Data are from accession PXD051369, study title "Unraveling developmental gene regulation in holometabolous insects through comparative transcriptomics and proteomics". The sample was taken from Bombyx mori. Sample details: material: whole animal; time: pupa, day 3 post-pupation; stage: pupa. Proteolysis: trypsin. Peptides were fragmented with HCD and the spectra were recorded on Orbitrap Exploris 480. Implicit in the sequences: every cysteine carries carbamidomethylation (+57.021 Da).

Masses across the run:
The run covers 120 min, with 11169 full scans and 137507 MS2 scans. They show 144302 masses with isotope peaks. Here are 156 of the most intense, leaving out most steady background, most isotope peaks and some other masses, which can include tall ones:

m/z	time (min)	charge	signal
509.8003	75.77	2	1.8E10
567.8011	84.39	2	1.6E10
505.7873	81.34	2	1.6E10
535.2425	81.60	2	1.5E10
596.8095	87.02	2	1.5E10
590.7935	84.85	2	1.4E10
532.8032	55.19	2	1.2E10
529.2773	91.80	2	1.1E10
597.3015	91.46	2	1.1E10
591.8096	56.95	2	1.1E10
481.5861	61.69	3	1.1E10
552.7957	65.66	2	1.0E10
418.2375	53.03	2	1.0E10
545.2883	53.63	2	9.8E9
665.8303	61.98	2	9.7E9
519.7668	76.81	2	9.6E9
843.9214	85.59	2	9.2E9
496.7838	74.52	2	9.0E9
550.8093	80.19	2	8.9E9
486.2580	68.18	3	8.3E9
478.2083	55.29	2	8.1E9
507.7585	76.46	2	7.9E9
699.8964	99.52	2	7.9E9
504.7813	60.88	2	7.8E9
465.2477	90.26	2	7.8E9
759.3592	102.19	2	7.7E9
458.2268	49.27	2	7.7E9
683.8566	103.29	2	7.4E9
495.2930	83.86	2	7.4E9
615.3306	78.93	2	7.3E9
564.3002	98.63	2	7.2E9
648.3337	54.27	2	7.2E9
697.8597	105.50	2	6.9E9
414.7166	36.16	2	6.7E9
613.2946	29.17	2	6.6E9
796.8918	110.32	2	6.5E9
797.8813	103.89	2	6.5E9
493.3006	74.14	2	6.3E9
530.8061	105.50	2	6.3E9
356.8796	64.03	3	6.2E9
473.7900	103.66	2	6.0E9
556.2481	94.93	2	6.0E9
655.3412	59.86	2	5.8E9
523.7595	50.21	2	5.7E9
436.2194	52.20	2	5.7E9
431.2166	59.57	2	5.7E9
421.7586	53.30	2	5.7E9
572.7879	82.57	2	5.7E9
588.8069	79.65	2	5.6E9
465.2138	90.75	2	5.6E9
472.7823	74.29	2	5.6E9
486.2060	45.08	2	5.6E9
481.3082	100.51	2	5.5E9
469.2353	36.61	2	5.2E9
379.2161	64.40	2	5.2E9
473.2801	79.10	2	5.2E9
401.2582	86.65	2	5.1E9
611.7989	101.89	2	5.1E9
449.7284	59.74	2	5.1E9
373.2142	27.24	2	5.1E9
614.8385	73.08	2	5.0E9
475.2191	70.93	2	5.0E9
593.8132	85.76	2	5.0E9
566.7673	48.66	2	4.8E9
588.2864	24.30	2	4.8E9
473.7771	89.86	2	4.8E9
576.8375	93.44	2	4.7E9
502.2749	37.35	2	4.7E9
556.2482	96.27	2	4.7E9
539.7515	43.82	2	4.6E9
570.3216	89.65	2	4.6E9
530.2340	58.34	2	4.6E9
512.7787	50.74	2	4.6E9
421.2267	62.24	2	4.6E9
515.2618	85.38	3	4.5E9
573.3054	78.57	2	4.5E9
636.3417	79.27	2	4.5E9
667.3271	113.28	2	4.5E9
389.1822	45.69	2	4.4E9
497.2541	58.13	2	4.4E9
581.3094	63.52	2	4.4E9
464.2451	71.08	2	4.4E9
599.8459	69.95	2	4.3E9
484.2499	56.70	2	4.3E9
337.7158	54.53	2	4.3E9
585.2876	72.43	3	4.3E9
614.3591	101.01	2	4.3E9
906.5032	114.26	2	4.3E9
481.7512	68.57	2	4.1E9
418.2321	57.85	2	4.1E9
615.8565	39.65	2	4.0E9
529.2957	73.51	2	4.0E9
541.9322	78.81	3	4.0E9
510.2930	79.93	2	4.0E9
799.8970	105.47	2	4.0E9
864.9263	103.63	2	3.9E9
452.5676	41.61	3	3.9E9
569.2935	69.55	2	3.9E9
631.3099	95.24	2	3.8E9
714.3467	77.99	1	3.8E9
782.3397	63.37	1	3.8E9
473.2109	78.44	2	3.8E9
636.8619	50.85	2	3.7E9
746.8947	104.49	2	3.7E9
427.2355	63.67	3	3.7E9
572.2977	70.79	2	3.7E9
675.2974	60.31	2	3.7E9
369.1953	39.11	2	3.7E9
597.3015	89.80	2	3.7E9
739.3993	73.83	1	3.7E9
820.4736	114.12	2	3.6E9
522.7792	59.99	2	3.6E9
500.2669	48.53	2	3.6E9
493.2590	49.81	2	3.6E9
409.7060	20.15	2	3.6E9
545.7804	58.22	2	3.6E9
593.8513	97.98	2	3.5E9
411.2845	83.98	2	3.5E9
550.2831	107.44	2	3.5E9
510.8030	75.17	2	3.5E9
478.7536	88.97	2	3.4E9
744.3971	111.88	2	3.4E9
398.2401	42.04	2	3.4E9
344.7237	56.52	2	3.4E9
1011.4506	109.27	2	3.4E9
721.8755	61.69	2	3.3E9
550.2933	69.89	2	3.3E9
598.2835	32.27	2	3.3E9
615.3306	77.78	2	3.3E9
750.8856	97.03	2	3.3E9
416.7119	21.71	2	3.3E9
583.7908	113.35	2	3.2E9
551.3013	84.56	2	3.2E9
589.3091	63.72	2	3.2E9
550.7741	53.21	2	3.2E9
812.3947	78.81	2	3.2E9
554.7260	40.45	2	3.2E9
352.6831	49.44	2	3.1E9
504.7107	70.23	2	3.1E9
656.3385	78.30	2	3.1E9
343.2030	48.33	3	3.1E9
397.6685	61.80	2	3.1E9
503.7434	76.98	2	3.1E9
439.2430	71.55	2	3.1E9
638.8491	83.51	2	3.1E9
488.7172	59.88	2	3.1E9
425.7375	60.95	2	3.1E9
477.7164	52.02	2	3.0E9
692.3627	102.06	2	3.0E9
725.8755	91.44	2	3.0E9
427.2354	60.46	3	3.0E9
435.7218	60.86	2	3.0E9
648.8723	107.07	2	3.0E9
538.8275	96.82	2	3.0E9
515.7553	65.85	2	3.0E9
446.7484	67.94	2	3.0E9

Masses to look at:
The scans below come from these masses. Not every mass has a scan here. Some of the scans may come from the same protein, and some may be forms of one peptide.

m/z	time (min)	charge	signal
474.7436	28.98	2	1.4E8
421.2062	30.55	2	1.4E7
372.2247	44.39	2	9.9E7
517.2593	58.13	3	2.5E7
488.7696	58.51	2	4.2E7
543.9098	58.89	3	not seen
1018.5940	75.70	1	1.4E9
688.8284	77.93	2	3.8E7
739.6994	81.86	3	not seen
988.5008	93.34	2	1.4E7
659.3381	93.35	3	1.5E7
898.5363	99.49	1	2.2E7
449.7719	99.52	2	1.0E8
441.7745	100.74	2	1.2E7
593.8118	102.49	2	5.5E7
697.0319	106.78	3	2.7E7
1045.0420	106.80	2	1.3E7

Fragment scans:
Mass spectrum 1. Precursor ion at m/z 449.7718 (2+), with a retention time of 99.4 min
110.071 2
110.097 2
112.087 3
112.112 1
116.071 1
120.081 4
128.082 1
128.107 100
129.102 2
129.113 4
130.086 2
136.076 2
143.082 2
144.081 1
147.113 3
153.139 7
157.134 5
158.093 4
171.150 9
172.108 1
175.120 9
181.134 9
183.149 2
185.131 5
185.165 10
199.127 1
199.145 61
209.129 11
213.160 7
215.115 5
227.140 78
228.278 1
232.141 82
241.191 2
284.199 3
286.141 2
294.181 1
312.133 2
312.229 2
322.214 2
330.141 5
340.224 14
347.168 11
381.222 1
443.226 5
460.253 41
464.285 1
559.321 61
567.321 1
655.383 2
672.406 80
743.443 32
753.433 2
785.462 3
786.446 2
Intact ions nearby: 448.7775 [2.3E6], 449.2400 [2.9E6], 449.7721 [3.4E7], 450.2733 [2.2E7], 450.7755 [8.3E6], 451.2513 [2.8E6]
Sequence: (+42.01)-LALVLDGR
P(correct): 0.85
From: Poxin (H9JU86)
Ions assigned:
112.087  imm. R-17
128.107  a1
129.113  imm. R
157.134  AL-28 internal
158.093  y1-17
175.120  y1
185.131  AL internal
185.165  LV-28 internal
199.145  a2
209.129  b2-18
213.160  LV internal
215.115  y2-17
227.140  b2
232.141  y2
284.199  ALV internal
286.141  LDG internal
312.229  a3
322.214  b3-18
330.141  y3-17
340.224  b3
347.168  y3
443.226  y4-17
460.253  y4
559.321  y5
655.383  y6-17
672.406  y6
743.443  y7

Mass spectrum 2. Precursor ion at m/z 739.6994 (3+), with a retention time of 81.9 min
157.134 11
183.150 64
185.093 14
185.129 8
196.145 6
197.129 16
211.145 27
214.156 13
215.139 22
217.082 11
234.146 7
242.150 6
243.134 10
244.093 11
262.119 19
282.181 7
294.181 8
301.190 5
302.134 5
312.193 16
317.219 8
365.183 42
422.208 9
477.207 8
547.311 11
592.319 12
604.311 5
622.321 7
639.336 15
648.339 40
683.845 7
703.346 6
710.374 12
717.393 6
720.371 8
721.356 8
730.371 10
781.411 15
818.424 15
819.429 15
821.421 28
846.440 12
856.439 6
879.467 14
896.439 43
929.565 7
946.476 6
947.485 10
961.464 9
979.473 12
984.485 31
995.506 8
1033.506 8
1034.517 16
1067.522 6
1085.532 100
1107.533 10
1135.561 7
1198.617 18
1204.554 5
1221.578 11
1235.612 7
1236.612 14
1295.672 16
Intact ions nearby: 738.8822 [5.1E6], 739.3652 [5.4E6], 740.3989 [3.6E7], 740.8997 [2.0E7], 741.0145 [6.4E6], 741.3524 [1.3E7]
Sequence: ELIEHLEDQNVDAYTEAVK with an M+1 precursor
P(correct): 0.99
From: Alpha-soluble NSF attachment protein (101743209, A0A8R2AG35)
Ions assigned:
215.139  a2
243.134  b2
302.134  TEA internal
317.219  y3
547.311  y5
604.311  b5-18
622.321  b5
710.374  y6
717.393  b6-18
781.411  y7
846.440  b7-18
896.439  y8
961.464  b8-18
979.473  b8
995.506  y9
1107.533  b9
1204.554  b10-17
1221.578  b10

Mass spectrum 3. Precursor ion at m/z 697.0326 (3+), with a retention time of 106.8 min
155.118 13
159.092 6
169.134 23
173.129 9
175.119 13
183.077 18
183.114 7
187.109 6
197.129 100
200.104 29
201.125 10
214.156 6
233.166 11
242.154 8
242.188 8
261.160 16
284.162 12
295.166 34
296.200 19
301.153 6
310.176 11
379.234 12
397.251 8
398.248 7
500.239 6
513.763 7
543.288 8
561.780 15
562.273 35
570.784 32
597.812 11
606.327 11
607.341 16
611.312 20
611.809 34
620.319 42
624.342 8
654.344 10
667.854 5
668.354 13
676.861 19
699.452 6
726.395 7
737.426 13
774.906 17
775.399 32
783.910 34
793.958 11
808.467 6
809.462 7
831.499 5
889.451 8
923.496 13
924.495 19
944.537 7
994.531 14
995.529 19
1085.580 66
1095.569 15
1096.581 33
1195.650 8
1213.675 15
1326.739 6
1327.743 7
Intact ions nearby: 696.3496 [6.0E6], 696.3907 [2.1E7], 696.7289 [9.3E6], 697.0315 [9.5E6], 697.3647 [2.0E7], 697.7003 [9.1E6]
Sequence: QLAHYYLHNVIVDVEYL
P(correct): 0.99
From: Poxin (H9JU86)
Ions assigned:
214.156  a2
242.154  b2
295.166  y2
513.763  b8(2+)
561.780  b9-18(2+)
562.273  b9-17(2+)
570.784  b9(2+)
611.312  b10-18(2+)
611.809  b10-17(2+)
620.319  b10(2+)
654.344  y16(3+)
667.854  b11-18(2+)
668.354  b11-17(2+)
676.861  b11(2+)
726.395  b12(2+)
774.906  b13-18(2+)
775.399  b13-17(2+)
783.910  b13(2+)
889.451  b7
Looks chimeric with: AQTSILFIKPCEGLLQLR, charge 3, m/z 696.39; its peaks: y1 175.119, b2 200.104, b3 301.153, y6 699.452, y9 1085.580, y10 1213.675

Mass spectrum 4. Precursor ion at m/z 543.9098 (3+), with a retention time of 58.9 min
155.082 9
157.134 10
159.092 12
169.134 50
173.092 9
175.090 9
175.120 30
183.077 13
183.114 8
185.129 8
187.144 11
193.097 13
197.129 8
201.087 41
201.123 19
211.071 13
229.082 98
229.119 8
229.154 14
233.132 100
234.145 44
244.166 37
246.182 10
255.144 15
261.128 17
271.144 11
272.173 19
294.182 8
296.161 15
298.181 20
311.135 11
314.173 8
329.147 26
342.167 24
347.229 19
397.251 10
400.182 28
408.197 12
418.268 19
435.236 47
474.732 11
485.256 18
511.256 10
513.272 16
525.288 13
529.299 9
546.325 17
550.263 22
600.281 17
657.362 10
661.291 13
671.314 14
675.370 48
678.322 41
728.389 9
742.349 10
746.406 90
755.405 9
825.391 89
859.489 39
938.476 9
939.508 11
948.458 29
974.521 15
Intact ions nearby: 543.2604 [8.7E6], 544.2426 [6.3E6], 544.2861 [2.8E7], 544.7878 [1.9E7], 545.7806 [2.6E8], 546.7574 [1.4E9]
Sequence: AMQHYEQAADYFR
P(correct): 0.90
From: Alpha-soluble NSF attachment protein (101743209, A0A8R2AG35)
Ions assigned:
175.090  a2
175.120  y1
485.256  y3
600.281  y4
671.314  y5
742.349  y6
Looks chimeric with: M(+15.99)IFQDYPR, charge 2, m/z 543.26; its peaks: b2 261.128, y2 272.173, b3 408.197, y3 435.236, y4 550.263, y5 678.322, y6 825.391, y7 938.476

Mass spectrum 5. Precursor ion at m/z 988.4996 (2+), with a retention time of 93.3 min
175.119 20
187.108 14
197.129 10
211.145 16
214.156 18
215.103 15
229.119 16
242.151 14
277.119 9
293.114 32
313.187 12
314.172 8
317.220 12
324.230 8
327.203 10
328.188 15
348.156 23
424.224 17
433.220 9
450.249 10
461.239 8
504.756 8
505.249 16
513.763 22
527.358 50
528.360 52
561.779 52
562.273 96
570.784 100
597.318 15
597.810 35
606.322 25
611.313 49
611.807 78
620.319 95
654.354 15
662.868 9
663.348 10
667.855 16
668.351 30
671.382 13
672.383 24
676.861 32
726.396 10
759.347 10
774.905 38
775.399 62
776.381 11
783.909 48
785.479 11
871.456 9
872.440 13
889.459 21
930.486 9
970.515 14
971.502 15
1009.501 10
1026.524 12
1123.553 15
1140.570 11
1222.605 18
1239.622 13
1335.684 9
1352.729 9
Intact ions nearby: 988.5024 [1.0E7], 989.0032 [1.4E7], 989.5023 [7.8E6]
Compared with scan 3, the neutral mass is about 113.09 Da lighter. The peaks in common include that scan's b2, b7, b8(2+), b9(2+), b10(2+), b11(2+), b12(2+) and b13(2+).
Sequence: QLAHYYLHNVIVDVEY
P(correct): 0.99
From: Poxin (H9JU86)
Ions assigned:
187.108  VD-28 internal
214.156  a2
215.103  VD internal
229.119  VE internal
242.151  b2
293.114  y2-18
313.187  b3
314.172  VDV internal
327.203  NVI internal
328.188  IVD internal
433.220  b4-17
450.249  b4
504.756  b8-18(2+)
505.249  b8-17(2+)
513.763  b8(2+)
561.779  b9-18(2+)
562.273  b9-17(2+)
570.784  b9(2+)
611.313  b10-18(2+)
611.807  b10-17(2+)
620.319  b10(2+)
667.855  b11-18(2+)
668.351  b11-17(2+)
676.861  b11(2+)
726.396  b12(2+)
759.347  b6-17
774.905  b13-18(2+)
775.399  b13-17(2+)
776.381  b6
783.909  b13(2+)
871.456  b7-18
872.440  b7-17
889.459  b7
1009.501  b8-17
1026.524  b8
1140.570  b9
1222.605  b10-17
1239.622  b10
1335.684  b11-17
1352.729  b11

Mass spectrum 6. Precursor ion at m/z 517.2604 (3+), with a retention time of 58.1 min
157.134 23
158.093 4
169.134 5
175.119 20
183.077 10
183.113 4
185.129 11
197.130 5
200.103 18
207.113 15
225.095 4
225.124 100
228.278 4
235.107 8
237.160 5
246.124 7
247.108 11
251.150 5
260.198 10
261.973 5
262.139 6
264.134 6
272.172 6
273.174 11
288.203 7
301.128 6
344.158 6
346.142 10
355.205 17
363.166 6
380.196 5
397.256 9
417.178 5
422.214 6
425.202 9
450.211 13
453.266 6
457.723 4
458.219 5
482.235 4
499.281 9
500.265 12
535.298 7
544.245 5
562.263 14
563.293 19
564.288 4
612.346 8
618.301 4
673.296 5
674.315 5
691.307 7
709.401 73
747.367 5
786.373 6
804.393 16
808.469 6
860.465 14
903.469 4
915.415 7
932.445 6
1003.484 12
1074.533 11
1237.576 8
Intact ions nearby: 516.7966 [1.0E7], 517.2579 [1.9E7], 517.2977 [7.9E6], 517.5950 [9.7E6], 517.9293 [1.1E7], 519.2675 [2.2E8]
Sequence: LAQYAAQLEHYDK
P(correct): 0.99
From: Alpha-soluble NSF attachment protein (101743209, A0A8R2AG35)
Ions assigned:
157.134  a2
185.129  b2
262.139  y2
363.166  AQY internal
380.196  LEH internal
425.202  y3
457.723  y7-18(2+)
458.219  y7-17(2+)
544.245  y4-18
562.263  y4
563.293  b10(2+)
673.296  y5-18
674.315  y11-18(2+)
691.307  y5
786.373  y6-18
804.393  y6
915.415  y7-17
932.445  y7
1003.484  y8
1074.533  y9
1237.576  y10

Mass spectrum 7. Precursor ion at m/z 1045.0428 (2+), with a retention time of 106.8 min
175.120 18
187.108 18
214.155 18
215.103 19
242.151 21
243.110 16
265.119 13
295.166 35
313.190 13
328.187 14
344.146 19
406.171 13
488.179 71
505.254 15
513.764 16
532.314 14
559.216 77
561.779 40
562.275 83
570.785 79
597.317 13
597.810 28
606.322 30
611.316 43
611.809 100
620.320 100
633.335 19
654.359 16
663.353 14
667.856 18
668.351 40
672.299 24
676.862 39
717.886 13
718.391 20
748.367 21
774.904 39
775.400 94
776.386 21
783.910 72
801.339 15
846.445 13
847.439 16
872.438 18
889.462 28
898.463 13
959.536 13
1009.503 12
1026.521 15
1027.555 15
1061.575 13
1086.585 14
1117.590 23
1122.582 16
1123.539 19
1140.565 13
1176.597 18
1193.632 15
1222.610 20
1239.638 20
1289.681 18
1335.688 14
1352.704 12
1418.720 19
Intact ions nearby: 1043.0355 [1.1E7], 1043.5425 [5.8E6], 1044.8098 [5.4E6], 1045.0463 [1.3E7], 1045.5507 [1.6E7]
The same neutral mass as scan 3, at another charge and at about the same time. Shared peaks include scan 3's b2, b7, b8(2+), b9(2+), b10(2+), b11(2+), b13(2+) and y2.
Sequence: QLAHYYLHNVIVDVEYL
P(correct): 0.99
From: Poxin (H9JU86)
Ions assigned:
187.108  VD-28 internal
214.155  a2
215.103  VD internal
242.151  b2
295.166  y2
313.190  b3
328.187  IVD internal
344.146  DVE internal
505.254  b8-17(2+)
513.764  b8(2+)
561.779  b9-18(2+)
562.275  b9-17(2+)
570.785  b9(2+)
611.316  b10-18(2+)
611.809  b10-17(2+)
620.320  b10(2+)
667.856  b11-18(2+)
668.351  b11-17(2+)
676.862  b11(2+)
717.886  b12-17(2+)
718.391  b12-17(2+) iso1
774.904  b13-18(2+)
775.400  b13-17(2+)
783.910  b13(2+)
872.438  b7-17
889.462  b7
1026.521  b8
1123.539  b9-17
1140.565  b9
1222.610  b10-17
1239.638  b10
1335.688  b11-17

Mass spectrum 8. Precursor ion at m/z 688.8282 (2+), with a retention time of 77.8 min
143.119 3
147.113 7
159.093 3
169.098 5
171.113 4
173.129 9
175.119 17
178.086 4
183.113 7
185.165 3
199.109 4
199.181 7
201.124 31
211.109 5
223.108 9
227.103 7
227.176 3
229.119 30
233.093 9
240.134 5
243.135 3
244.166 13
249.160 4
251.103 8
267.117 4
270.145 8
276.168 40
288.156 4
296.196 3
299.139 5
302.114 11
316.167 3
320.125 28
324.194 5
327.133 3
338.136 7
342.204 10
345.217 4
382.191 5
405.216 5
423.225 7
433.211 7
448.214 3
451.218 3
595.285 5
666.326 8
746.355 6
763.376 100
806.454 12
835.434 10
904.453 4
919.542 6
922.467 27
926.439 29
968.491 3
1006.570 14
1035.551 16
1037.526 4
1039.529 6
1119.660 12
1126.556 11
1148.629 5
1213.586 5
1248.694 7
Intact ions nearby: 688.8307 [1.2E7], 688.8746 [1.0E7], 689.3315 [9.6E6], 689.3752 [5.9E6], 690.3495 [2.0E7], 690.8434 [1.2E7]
Sequence: YSSLYPAFGDTR
P(correct): 0.99
From: Alpha-soluble NSF attachment protein (101743209, A0A8R2AG35)
Ions assigned:
169.098  PA internal
173.129  SL-28 internal
175.119  y1
183.113  SL-18 internal
201.124  SL internal
223.108  a2
233.093  b2-18
251.103  b2
270.145  SSL-18 internal
276.168  y2
288.156  SSL internal
316.167  PAF internal
320.125  b3-18
338.136  b3
382.191  y7(2+)
423.225  a4
433.211  b4-18
448.214  y4
451.218  b4
595.285  y5
666.326  y6
746.355  y7-17
763.376  y7
926.439  y8
1039.529  y9
1126.556  y10
1213.586  y11

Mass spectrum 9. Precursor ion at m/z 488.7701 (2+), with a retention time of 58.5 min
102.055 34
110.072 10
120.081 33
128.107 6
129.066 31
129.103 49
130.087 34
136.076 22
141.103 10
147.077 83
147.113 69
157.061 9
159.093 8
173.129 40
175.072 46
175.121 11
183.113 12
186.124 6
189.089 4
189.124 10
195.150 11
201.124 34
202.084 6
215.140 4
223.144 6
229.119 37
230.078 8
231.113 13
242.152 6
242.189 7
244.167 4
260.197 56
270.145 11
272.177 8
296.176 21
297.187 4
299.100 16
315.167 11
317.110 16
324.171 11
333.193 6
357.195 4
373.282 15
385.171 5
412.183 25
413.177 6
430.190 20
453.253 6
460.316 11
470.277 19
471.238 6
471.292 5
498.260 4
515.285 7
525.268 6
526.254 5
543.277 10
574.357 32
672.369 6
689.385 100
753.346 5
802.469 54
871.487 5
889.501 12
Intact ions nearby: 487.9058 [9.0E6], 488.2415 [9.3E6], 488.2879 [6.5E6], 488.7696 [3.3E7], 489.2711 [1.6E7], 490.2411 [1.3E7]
Sequence: SSLDNSLLK
P(correct): 0.99
From: Alpha-soluble NSF attachment protein (101743209, A0A8R2AG35)
Ions assigned:
129.103  y1-18
130.087  y1-17
147.077  a2
147.113  y1
157.061  b2-18
173.129  SL-28 internal
175.072  b2
183.113  SL-18 internal
201.124  SL internal
202.084  NS internal
229.119  LD internal
230.078  DN internal
242.189  y2-18
260.197  y2
270.145  b3-18
299.100  DNS-18 internal
315.167  NSL internal
317.110  DNS internal
373.282  y3
385.171  b4-18
460.316  y4
574.357  y5
689.385  y6
802.469  y7
871.487  y8-18
889.501  y8

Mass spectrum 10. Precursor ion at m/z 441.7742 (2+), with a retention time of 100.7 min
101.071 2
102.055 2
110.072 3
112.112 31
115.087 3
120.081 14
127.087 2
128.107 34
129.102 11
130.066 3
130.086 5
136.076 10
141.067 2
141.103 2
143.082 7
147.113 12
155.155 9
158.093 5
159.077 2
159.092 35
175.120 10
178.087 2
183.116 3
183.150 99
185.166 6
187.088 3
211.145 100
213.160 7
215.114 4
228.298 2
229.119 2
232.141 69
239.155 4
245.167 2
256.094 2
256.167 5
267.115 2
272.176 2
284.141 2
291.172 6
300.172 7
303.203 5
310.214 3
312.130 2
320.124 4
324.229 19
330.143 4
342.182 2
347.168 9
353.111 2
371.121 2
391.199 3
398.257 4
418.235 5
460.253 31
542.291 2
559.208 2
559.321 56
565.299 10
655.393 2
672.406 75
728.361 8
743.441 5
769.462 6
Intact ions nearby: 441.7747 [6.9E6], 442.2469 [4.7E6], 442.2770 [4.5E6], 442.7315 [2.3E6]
Against scan 1, the neutral mass is about 16.00 Da lighter. Recurring here: scan 1's y1, y2, y3, y4, y5, y6 and y7. Shifted by that mass: scan 1's b2 to 211.145, b3 to 324.229.
Sequence: (+26.02)-LALVLDGR
P(correct): 0.85
From: Poxin (H9JU86)
Ions assigned:
112.112  a1
158.093  y1-17
175.120  y1
183.150  a2
185.166  LV-28 internal
211.145  b2
213.160  LV internal
215.114  y2-17
229.119  LD internal
232.141  y2
324.229  b3
330.143  y3-17
347.168  y3
460.253  y4
542.291  y5-17
559.321  y5
672.406  y6
743.441  y7

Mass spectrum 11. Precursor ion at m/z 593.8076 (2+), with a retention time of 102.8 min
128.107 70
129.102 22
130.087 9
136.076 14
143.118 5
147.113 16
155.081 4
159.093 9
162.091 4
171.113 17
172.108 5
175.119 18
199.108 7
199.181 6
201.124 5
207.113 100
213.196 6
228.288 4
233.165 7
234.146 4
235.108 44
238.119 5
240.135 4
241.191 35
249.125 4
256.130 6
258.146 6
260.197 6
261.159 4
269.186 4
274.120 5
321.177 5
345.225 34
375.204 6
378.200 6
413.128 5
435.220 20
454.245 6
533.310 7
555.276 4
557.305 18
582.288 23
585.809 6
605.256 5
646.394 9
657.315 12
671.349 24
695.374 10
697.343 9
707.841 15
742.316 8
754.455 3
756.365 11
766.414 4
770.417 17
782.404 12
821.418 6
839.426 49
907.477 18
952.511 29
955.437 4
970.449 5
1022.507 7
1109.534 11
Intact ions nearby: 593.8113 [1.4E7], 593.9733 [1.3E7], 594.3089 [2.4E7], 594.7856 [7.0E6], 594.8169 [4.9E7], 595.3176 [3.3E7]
Sequence: SFLGSLFGGSSK
P(correct): 0.99
From: Alpha-soluble NSF attachment protein (101743209, A0A8R2AG35)
Ions assigned:
129.102  y1-18
130.087  y1-17
147.113  y1
207.113  a2
234.146  y2
235.108  b2
240.135  LGS-18 internal
258.146  LGS internal
321.177  y3
375.204  LFGG internal
378.200  y4
435.220  y5
582.288  y6
695.374  y7
782.404  y8
821.418  y9-18
839.426  y9
952.511  y10

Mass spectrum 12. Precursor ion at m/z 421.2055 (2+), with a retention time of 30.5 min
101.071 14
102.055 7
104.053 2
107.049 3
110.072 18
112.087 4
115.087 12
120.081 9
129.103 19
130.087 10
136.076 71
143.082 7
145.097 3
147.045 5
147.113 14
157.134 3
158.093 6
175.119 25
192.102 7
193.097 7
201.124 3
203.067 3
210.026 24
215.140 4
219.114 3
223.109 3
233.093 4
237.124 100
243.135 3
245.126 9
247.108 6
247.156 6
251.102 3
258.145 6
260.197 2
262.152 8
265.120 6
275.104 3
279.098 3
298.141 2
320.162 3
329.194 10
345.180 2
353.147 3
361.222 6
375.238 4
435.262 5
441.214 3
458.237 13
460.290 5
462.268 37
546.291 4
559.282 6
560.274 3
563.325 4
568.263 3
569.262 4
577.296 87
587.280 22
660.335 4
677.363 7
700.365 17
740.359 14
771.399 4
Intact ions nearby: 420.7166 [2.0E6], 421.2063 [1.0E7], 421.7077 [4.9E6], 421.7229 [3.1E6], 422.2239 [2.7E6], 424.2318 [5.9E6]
Sequence: TYDSISR
P(correct): 0.99
From: Alpha-soluble NSF attachment protein (101743209, A0A8R2AG35)
Ions assigned:
112.087  imm. R-17
136.076  imm. Y
158.093  y1-17
175.119  y1
201.124  SI internal
203.067  DS internal
237.124  a2
245.126  y2-17
247.108  b2-18
251.102  YD-28 internal
262.152  y2
265.120  b2
279.098  YD internal
375.238  y3
462.268  y4
559.282  y5-18
560.274  y5-17
577.296  y5
740.359  y6

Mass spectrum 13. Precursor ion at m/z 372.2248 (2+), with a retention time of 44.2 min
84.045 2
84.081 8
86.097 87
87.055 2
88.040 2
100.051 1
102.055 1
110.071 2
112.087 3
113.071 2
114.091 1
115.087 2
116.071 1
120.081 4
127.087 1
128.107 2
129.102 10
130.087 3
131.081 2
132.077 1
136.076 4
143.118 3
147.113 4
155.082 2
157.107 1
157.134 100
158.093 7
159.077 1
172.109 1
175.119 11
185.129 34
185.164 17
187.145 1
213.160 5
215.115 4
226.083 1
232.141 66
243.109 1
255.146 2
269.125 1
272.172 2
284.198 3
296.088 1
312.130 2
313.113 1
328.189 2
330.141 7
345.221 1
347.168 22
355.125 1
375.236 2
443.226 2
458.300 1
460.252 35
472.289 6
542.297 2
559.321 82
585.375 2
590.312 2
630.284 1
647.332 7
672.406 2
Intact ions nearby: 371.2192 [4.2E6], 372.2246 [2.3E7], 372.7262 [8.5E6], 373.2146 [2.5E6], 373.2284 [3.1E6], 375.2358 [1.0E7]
Sequence: AIVIDGR
P(correct): 0.50
Alternative assignments: ALVLDGR 0.50
From: Poxin (H9JU86)
Ions assigned, assuming the first:
86.097  imm. L/I
88.040  imm. D
112.087  imm. R-17
157.107  y1-18
157.134  a2
158.093  y1-17
175.119  y1
185.129  b2
185.164  IV-28 internal
213.160  IV internal
215.115  y2-17
232.141  y2
284.198  b3
328.189  y6-17(2+)
330.141  y3-17
347.168  y3
443.226  y4-17
460.252  y4
542.297  y5-17
559.321  y5
672.406  y6

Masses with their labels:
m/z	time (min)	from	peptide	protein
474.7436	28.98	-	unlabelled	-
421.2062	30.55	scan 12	TYDSISR	Alpha-soluble NSF attachment protein (A0A8R2AG35)
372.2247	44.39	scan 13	AIVIDGR (I or L uncertain)	Poxin (H9JU86)
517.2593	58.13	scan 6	LAQYAAQLEHYDK	Alpha-soluble NSF attachment protein (A0A8R2AG35)
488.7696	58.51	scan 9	SSLDNSLLK	Alpha-soluble NSF attachment protein (A0A8R2AG35)
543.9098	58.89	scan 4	AMQHYEQAADYFR	Alpha-soluble NSF attachment protein (A0A8R2AG35)
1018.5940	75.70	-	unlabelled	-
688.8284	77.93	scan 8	YSSLYPAFGDTR	Alpha-soluble NSF attachment protein (A0A8R2AG35)
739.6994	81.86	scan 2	ELIEHLEDQNVDAYTEAVK with an M+1 precursor	Alpha-soluble NSF attachment protein (A0A8R2AG35)
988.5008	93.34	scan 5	QLAHYYLHNVIVDVEY	Poxin (H9JU86)
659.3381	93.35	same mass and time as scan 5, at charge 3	QLAHYYLHNVIVDVEY	Poxin (H9JU86)
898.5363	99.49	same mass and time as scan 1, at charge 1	(+42.01)-LALVLDGR	Poxin (H9JU86)
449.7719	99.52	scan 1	(+42.01)-LALVLDGR	Poxin (H9JU86)
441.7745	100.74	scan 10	(+26.02)-LALVLDGR	Poxin (H9JU86)
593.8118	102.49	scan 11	SFLGSLFGGSSK	Alpha-soluble NSF attachment protein (A0A8R2AG35)
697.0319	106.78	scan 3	QLAHYYLHNVIVDVEYL	Poxin (H9JU86)
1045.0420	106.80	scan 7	QLAHYYLHNVIVDVEYL	Poxin (H9JU86)

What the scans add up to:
- Scans 1, 3, 5, 7, 10 and 13: 4 peptides of Poxin (H9JU86). These scans cover residues 231-255 of its 255 residues.
- Scans 2, 4, 6, 8, 9, 11 and 12: 7 peptides of Alpha-soluble NSF attachment protein (101743209, A0A8R2AG35). These scans cover residues 24-35, 139-151, 166-178, 189-197, 226-237 and 244-269 of its 292 residues.